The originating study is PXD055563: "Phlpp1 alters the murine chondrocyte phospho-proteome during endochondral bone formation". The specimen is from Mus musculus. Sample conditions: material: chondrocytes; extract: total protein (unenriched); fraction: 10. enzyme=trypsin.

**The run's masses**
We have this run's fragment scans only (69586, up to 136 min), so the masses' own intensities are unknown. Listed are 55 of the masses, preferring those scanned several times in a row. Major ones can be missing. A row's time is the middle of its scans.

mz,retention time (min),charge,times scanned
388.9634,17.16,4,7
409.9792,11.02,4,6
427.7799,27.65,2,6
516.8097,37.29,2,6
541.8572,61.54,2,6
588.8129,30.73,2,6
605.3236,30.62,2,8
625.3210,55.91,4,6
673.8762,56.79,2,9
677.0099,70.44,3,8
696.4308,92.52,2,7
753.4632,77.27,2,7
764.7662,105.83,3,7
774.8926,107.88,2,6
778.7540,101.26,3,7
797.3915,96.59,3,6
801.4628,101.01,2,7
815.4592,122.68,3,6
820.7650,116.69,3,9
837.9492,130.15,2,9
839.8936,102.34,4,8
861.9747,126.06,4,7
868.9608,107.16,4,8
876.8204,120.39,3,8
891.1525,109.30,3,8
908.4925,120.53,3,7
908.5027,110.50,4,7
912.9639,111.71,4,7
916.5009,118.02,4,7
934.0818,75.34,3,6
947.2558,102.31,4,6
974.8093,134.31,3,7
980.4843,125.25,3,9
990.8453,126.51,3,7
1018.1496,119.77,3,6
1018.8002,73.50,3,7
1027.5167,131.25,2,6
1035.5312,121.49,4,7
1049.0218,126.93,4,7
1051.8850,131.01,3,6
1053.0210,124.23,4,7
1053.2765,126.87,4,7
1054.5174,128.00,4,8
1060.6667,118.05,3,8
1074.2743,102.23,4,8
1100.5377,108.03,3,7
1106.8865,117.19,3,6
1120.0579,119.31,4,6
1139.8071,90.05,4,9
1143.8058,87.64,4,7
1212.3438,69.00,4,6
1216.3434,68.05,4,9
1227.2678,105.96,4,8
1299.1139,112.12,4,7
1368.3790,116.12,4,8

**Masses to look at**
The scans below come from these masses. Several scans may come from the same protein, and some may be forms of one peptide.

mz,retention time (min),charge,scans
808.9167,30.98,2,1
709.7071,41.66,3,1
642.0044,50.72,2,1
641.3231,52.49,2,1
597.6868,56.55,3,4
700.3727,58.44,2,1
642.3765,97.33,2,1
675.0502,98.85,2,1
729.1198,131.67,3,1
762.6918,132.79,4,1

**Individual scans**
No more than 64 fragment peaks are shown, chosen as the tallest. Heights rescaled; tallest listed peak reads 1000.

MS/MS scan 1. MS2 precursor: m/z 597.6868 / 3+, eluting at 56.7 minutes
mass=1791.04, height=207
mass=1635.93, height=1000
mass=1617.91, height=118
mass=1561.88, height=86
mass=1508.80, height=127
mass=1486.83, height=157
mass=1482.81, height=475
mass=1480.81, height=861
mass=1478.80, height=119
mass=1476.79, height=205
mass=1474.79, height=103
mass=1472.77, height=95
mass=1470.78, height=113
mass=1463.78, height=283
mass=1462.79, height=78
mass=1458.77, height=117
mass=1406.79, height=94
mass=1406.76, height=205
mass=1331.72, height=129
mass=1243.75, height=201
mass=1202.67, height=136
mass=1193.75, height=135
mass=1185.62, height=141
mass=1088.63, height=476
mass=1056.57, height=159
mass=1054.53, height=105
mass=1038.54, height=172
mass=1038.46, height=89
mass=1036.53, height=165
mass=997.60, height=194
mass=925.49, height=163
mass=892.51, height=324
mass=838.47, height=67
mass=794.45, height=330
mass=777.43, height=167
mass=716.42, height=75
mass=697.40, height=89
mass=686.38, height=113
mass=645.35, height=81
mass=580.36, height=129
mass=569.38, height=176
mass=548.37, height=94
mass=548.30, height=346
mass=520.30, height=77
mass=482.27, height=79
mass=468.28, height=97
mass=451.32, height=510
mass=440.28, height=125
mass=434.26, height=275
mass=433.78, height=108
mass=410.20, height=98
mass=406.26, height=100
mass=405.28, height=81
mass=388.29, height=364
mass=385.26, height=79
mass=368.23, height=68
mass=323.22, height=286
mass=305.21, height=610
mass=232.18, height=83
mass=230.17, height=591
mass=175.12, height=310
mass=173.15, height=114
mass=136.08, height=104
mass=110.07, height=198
Proposed sequence: (+304.21)-K(+304.21)EMPPTNPIR (99%)
Protein: 14-3-3 protein sigma (Sfn, O70456)
Fragment assignments: y1 175.12 | y3 385.26 | y6 697.40 | y7 794.45 | y8 925.49 | y9 1054.53 | b2²⁺ 433.78 | b3 997.60 | b7 1406.79 | y3-NH3 368.23 | y4-NH3 482.27 | y7-NH3 777.43 | y9-H2O 1036.53 | b8-NH3 1486.83 | precursor 1791.04 | intact tag 305.21

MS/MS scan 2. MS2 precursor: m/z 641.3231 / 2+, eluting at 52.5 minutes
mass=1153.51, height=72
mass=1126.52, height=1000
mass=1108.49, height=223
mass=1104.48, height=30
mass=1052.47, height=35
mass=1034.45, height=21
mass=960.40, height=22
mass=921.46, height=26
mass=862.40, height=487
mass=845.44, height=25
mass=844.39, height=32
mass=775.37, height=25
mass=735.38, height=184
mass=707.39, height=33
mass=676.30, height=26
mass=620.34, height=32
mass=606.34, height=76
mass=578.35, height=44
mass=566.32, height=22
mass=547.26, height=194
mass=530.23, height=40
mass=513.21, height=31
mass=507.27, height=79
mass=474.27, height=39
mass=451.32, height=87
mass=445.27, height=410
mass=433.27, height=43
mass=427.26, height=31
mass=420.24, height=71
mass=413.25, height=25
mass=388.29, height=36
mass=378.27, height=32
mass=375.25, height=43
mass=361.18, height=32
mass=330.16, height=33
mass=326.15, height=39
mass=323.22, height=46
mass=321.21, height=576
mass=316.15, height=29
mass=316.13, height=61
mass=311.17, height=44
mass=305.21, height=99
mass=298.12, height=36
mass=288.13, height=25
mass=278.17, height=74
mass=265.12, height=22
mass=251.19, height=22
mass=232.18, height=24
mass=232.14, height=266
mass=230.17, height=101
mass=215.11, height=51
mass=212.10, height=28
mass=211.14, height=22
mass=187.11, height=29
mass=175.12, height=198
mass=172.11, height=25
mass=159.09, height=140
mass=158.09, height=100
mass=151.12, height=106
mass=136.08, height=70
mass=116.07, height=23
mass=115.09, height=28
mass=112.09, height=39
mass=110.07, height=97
Proposed sequence: (+304.21)-DSVEWEGR (99%)
Protein: Elongator complex protein 5 (Elp5, Q99L85)
Fragment assignments: y1 175.12 | y2 232.14 | y3 361.18 | y4 547.26 | y5 676.30 | y6 775.37 | y7 862.40 | b1 420.24 | b2 507.27 | b3 606.34 | b4 735.38 | b5 921.46 | y1-NH3 158.09 | y2-NH3 215.11 | y4-NH3 530.23 | y7-H2O 844.39 | a3 578.35 | a4 707.39 | internal SVE 316.15 | imm R-NH3 112.09 | imm W 159.09 | intact tag 305.21

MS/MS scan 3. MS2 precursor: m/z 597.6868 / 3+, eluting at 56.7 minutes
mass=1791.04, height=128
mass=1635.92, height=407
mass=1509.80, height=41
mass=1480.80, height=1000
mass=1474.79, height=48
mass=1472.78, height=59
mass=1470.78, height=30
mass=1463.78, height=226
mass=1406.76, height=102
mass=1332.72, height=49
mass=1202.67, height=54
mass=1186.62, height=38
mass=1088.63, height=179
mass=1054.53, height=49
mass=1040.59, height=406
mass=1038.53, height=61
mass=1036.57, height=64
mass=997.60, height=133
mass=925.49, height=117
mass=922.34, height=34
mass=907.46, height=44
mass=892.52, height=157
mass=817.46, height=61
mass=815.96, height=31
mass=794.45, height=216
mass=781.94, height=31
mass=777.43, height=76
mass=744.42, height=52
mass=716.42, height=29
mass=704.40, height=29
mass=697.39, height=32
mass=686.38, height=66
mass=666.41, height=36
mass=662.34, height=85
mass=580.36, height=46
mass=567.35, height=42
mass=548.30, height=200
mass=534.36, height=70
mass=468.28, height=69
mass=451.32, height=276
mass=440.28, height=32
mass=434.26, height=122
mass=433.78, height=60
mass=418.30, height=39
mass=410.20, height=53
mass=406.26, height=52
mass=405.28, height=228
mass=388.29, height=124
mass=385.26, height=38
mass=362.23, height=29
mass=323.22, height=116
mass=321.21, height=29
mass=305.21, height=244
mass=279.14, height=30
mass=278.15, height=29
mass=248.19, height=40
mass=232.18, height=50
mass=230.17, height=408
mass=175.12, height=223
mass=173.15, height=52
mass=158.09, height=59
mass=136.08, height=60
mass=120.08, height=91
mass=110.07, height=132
Same precursor as scan 1 and at about the same time. Recurring here: that scan's b2²⁺, b3, y1, y3, y6, y7, y8 and y9.
Proposed sequence: (+304.21)-K(+304.21)EMPPTNPIR (90%)
Protein: 14-3-3 protein sigma (Sfn, O70456)
Fragment assignments: y1 175.12 | y3 385.26 | y6 697.39 | y7 794.45 | y8 925.49 | y9 1054.53 | b2²⁺ 433.78 | b3 997.60 | y1-NH3 158.09 | y7-NH3 777.43 | precursor 1791.04 | intact tag 305.21

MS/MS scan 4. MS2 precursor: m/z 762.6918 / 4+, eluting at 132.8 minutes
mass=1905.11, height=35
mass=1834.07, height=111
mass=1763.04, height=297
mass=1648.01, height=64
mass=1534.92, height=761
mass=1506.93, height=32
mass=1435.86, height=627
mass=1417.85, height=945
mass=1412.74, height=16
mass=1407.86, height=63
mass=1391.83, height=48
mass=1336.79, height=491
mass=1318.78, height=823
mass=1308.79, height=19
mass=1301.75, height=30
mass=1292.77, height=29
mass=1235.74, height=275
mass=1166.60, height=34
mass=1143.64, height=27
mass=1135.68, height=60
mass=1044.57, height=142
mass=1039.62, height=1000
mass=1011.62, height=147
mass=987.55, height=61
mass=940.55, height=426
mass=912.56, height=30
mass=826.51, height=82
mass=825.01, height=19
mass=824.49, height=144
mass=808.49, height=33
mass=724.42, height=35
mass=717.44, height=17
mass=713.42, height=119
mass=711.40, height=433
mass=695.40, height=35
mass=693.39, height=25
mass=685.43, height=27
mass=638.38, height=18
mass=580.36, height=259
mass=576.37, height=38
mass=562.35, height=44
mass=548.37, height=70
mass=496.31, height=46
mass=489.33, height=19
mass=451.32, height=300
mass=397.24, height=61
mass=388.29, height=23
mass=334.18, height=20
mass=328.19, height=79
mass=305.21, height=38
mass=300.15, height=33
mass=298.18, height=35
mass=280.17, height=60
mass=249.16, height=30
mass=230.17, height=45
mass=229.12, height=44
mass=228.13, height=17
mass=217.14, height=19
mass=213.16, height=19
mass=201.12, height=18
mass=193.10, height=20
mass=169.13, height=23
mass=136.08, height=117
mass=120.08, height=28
Proposed sequence: (+304.21)-ALSHLNVPVTVVLDAAVGYIMEK(+304.21) (99%)
Protein: Translation initiation factor eIF2B subunit alpha (Eif2b1, Q99LC8)
Fragment assignments: y1 451.32 | y2 580.36 | y3 711.40 | y4 824.49 | y5 987.55 | y6 1044.57 | y7 1143.64 | b2 489.33 | b3 576.37 | b4 713.42 | b5 826.51 | b6 940.55 | b7 1039.62 | b9 1235.74 | b10 1336.79 | b11 1435.86 | b12 1534.92 | b13 1648.01 | b14 1763.04 | b15 1834.07 | b16 1905.11 | y2-H2O 562.35 | y3-H2O 693.39 | b10-H2O 1318.78 | b11-H2O 1417.85 | a3 548.37 | a4 685.43 | a6 912.56 | a7 1011.62 | a10 1308.79 | a11 1407.86 | a12 1506.93 | internal LS 201.12 | internal VL 213.16 | internal LN 228.13 | internal LD 229.12 | internal PVT-H2O 280.17 | internal PVT 298.18 | internal LDA 300.15 | internal VLD 328.19 | internal GYI 334.18 | internal VPVT 397.24 | internal PVTVV 496.31 | imm Y 136.08 | intact tag 305.21

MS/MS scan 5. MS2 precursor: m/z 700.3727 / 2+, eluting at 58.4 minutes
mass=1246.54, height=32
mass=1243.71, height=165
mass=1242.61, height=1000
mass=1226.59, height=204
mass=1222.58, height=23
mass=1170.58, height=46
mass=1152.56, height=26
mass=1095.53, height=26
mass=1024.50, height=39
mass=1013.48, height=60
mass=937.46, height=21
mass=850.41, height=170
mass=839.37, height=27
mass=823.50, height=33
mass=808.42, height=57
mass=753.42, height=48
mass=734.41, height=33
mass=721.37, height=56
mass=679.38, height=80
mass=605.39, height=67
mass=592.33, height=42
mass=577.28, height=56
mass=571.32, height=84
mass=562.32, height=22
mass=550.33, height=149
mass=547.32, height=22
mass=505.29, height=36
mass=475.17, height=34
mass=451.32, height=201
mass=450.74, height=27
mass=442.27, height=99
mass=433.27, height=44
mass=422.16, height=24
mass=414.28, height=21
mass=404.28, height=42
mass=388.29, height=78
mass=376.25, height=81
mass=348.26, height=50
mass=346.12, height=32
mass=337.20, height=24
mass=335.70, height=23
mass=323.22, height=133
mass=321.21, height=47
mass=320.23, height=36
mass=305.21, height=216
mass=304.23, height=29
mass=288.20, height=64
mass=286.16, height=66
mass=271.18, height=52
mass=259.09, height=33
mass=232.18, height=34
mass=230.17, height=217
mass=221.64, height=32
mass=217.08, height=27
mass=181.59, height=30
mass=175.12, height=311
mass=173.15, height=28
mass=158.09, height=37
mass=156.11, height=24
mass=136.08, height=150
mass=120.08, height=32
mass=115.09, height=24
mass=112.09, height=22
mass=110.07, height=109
Proposed sequence: (+304.21)-ASEEEYVIR (99%)
Protein: Rho guanine nucleotide exchange factor 6 (Arhgef6, Q8K4I3)
Fragment assignments: y1 175.12 | y2 288.20 | y4 550.33 | y5 679.38 | y6 808.42 | y7 937.46 | y8 1024.50 | b1 376.25 | b3 592.33 | b4 721.37 | b5 850.41 | b6 1013.48 | y1-NH3 158.09 | y2-NH3 271.18 | a1 348.26 | internal SEE 346.12 | internal EEY 422.16 | internal SEEE 475.17 | imm R-NH3 112.09 | imm Y 136.08 | intact tag 305.21

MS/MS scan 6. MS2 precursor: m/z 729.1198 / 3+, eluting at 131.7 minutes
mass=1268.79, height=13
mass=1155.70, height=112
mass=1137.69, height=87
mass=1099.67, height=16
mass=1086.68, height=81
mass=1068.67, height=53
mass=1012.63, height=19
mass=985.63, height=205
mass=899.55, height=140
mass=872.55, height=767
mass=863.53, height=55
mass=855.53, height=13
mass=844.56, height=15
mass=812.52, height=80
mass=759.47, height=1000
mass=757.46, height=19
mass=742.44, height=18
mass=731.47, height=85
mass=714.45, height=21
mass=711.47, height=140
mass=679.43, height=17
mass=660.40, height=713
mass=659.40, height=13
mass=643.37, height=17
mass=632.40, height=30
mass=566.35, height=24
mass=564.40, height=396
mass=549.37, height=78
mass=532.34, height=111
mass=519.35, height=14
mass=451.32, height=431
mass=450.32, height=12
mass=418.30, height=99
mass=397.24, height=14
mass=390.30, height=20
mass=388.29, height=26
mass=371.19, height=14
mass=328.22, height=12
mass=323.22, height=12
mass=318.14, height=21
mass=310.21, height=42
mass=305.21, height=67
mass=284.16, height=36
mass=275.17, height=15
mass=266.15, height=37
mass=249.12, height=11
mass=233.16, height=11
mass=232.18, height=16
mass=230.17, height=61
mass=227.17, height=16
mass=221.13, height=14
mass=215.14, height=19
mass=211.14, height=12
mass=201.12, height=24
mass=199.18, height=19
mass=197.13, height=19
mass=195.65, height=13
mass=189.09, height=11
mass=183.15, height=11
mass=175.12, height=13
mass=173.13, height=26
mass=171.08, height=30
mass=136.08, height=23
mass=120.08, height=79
Proposed sequence: (+304.21)-LNQVLLTSISTFIK(+304.21) (99%)
Protein: Hepatocyte growth factor receptor (Met, P16056)
Fragment assignments: y1 451.32 | y2 564.40 | y3 711.47 | y4 812.52 | y5 899.55 | y6 1012.63 | y7 1099.67 | b1 418.30 | b2 532.34 | b3 660.40 | b4 759.47 | b5 872.55 | b6 985.63 | b7 1086.68 | b3-NH3 643.37 | b4-NH3 742.44 | b5-NH3 855.53 | b7-H2O 1068.67 | b8-H2O 1155.70 | b9-H2O 1268.79 | a1 390.30 | a3 632.40 | a4 731.47 | a5 844.56 | internal TS-H2O 171.08 | internal SI-CO 173.13 | internal TS 189.09 | internal LT-H2O 197.13 | internal LL-CO 199.18 | internal SI 201.12 | internal LT 215.14 | internal TF-CO 221.13 | internal LL 227.17 | internal TF 249.12 | internal LLT-H2O 310.21 | internal LLT 328.22 | imm F 120.08 | intact tag 305.21

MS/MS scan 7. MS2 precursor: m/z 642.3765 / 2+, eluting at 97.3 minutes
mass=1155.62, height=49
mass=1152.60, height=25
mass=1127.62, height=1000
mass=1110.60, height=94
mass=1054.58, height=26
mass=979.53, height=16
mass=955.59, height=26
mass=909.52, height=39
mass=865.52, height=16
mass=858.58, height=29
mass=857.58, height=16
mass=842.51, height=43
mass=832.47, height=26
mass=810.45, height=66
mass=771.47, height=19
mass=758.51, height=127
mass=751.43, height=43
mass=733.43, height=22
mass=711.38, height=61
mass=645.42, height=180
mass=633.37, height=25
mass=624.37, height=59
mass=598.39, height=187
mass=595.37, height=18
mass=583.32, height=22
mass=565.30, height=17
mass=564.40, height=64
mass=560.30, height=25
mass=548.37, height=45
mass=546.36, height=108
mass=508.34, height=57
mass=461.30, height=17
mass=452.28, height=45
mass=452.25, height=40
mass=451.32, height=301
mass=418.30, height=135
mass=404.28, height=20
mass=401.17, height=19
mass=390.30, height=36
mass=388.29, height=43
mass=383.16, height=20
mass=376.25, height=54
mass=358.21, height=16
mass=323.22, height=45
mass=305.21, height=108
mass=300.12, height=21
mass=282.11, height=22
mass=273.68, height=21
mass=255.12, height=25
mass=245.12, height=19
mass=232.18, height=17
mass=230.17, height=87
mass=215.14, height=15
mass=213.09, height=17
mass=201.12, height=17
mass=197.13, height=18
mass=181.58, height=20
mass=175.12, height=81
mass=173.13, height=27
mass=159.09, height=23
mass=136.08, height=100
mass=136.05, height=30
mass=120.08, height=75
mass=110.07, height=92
Proposed sequence: (+304.21)-FMQVVLSR (90%)
Protein: Hepatocyte growth factor receptor (Met, P16056)
Fragment assignments: y1 175.12 | y7 832.47 | b1 452.28 | b2 583.32 | b3 711.38 | b4 810.45 | b5 909.52 | y2-NH3 245.12 | y3-NH3 358.21 | precursor-H2O²⁺ 633.37 | imm F 120.08 | intact tag 305.21

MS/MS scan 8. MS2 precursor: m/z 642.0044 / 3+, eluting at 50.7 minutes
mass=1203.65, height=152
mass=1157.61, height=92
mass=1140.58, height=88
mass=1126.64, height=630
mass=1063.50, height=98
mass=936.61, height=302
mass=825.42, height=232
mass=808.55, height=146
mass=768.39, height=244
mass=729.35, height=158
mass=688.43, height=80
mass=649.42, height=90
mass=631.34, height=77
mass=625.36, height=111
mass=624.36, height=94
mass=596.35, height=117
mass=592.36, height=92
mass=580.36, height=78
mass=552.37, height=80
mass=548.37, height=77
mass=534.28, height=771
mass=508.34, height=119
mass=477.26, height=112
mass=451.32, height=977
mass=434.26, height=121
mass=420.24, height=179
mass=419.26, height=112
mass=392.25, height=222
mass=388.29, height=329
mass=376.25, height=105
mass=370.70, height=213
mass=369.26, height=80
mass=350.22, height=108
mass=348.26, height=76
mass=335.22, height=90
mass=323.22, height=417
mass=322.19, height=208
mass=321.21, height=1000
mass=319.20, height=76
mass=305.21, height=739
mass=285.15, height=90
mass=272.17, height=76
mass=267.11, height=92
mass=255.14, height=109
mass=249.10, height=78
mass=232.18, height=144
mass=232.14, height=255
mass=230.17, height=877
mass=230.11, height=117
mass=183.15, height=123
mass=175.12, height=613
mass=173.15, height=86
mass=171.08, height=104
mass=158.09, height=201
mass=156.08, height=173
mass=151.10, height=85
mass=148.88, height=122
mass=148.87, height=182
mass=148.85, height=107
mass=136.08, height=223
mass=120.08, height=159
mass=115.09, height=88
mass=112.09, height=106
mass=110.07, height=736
Proposed sequence: unidentified

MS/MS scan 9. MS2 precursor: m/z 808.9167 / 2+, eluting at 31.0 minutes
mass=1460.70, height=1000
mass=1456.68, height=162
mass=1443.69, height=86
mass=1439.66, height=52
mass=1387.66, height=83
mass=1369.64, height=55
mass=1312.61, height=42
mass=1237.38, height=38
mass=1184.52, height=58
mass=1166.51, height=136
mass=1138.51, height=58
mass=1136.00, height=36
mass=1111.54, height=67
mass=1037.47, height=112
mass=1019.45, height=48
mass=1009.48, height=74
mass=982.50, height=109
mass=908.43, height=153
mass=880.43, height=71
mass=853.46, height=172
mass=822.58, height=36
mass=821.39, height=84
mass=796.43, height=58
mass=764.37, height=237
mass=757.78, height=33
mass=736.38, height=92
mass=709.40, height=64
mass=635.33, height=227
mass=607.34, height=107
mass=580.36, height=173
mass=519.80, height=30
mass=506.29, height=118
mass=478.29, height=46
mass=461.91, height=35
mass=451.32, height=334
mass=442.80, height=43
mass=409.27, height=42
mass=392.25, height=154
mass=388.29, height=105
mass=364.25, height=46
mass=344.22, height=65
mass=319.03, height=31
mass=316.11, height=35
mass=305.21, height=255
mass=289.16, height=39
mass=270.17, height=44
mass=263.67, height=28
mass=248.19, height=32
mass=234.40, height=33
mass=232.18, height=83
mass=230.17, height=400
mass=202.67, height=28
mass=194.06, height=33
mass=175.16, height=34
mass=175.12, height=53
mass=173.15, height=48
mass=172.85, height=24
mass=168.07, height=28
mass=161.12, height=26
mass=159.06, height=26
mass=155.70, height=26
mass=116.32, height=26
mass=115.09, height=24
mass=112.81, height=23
Proposed sequence: (+304.21)-SNEEGSEEK(+304.21) (99%)
Protein: 14-3-3 protein sigma (Sfn, O70456)
Fragment assignments: y1 451.32 | y2 580.36 | y3 709.40 | y4 796.43 | y5 853.46 | y6 982.50 | y7 1111.54 | b1 392.25 | b2 506.29 | b3 635.33 | b4 764.37 | b5 821.39 | b6 908.43 | b7 1037.47 | b8 1166.51 | b7-H2O 1019.45 | a1 364.25 | a2 478.29 | a3 607.34 | a4 736.38 | a6 880.43 | a7 1009.48 | a8 1138.51 | internal EEG 316.11 | intact tag 305.21

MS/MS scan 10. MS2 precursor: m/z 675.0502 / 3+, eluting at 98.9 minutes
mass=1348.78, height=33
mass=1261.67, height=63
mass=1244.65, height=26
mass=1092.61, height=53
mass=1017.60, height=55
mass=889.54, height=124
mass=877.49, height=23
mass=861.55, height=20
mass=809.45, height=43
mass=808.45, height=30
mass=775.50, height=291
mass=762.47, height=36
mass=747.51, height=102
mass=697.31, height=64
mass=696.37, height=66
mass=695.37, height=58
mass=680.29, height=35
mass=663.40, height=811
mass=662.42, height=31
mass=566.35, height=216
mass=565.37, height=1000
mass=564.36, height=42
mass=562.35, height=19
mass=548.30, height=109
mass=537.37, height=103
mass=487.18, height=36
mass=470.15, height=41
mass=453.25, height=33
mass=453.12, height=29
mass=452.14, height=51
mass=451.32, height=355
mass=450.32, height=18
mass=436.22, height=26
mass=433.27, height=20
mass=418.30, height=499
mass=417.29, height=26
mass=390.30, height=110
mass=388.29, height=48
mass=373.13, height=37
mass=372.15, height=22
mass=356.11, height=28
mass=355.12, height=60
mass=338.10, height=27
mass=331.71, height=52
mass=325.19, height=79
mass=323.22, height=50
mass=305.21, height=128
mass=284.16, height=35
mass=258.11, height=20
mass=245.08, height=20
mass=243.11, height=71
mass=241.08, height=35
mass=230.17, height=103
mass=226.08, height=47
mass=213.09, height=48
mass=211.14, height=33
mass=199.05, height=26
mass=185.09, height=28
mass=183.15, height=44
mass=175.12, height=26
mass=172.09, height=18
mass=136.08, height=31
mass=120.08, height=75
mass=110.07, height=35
Proposed sequence: (+304.21)-LFPLNQEDVPDK(+304.21) (99%)
Protein: Translation initiation factor eIF2B subunit alpha (Eif2b1, Q99LC8)
Fragment assignments: y1 451.32 | y2 566.35 | y3 663.40 | y4 762.47 | y5 877.49 | b1 418.30 | b2 565.37 | b3 662.42 | b4 775.50 | b5 889.54 | b6 1017.60 | b8 1261.67 | b8-NH3 1244.65 | a1 390.30 | a2 537.37 | a4 747.51 | a5 861.55 | internal PL-CO 183.15 | internal PD-CO 185.09 | internal PL 211.14 | internal PD 213.09 | internal NQ 243.11 | internal ED 245.08 | internal QE 258.11 | internal PLN 325.19 | internal QED-H2O 355.12 | internal NQE 372.15 | internal QED 373.13 | internal PLNQ 453.25 | internal NQED 487.18 | internal PLNQED 697.31 | imm F 120.08 | intact tag 305.21

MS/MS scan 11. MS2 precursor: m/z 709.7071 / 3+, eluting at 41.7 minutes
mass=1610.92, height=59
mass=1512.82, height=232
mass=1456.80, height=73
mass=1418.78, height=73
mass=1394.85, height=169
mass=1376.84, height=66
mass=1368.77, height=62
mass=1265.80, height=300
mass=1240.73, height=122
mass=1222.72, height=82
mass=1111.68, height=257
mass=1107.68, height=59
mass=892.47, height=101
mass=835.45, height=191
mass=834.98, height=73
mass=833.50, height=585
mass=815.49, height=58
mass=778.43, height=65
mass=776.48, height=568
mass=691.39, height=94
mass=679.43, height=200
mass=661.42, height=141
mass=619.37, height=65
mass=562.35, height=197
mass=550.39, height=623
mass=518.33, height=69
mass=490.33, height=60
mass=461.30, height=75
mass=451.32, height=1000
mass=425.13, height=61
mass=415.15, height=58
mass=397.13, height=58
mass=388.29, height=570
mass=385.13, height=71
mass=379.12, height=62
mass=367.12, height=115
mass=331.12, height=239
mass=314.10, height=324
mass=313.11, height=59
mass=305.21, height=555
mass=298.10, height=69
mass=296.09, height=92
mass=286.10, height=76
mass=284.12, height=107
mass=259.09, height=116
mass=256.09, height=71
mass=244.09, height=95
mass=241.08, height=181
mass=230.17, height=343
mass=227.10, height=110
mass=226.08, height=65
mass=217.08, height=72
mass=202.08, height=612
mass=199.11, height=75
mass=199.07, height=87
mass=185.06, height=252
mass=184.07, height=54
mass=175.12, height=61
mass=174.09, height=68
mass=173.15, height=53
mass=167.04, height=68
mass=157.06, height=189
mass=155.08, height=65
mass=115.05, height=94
Proposed sequence: SNEEGSEEK(+304.21)GPEVK(+304.21) (99%)
Protein: 14-3-3 protein sigma (Sfn, O70456)
Fragment assignments: y1 451.32 | y2 550.39 | y3 679.43 | y4 776.48 | y5 833.50 | y6 1265.80 | y7 1394.85 | y9 1610.92 | b2 202.08 | b3 331.12 | y3-H2O 661.42 | y5-H2O 815.49 | y7-H2O 1376.84 | b2-H2O 184.07 | b2-NH3 185.06 | b3-H2O 313.11 | b3-NH3 314.10 | a2 174.09 | internal GP 155.08 | internal SE-H2O 199.07 | internal PE-CO 199.11 | internal SE 217.08 | internal NE-H2O 226.08 | internal PE 227.10 | internal EE-H2O 241.08 | internal NE 244.09 | internal EE 259.09 | internal GPE 284.12 | internal K(+304.21)G 490.33 | internal EK(+304.21) 562.35 | internal EK(+304.21)G 619.37 | internal EEK(+304.21) 691.39 | internal SEEK(+304.21) 778.43 | intact tag 305.21

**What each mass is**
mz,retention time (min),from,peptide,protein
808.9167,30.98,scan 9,(+304.21)-SNEEGSEEK(+304.21),Sfn
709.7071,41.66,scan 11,SNEEGSEEK(+304.21)GPEVK(+304.21),Sfn
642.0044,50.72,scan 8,no label,-
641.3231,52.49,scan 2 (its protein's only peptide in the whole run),(+304.21)-DSVEWEGR,Elp5 (rests on one peptide)
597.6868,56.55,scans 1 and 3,(+304.21)-K(+304.21)EMPPTNPIR,Sfn
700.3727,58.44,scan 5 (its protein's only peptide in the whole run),(+304.21)-ASEEEYVIR,Arhgef6 (rests on one peptide)
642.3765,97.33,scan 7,(+304.21)-FMQVVLSR,Met
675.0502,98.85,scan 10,(+304.21)-LFPLNQEDVPDK(+304.21),Eif2b1
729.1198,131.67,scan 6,(+304.21)-LNQVLLTSISTFIK(+304.21),Met
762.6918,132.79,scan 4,(+304.21)-ALSHLNVPVTVVLDAAVGYIMEK(+304.21),Eif2b1

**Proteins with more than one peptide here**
- Scans 1, 3, 9 and 11: 3 peptides of 14-3-3 protein sigma (Sfn, O70456). These scans cover residues 69-82 and 160-169 of its 248 residues.
- Scans 4 and 10: 2 peptides of Translation initiation factor eIF2B subunit alpha (Eif2b1, Q99LC8). These scans cover residues 167-189 and 238-249 of its 305 residues.
- Scans 6 and 7: 2 peptides of Hepatocyte growth factor receptor (Met, P16056). These scans cover residues 433-446 and 461-468 of its 1379 residues.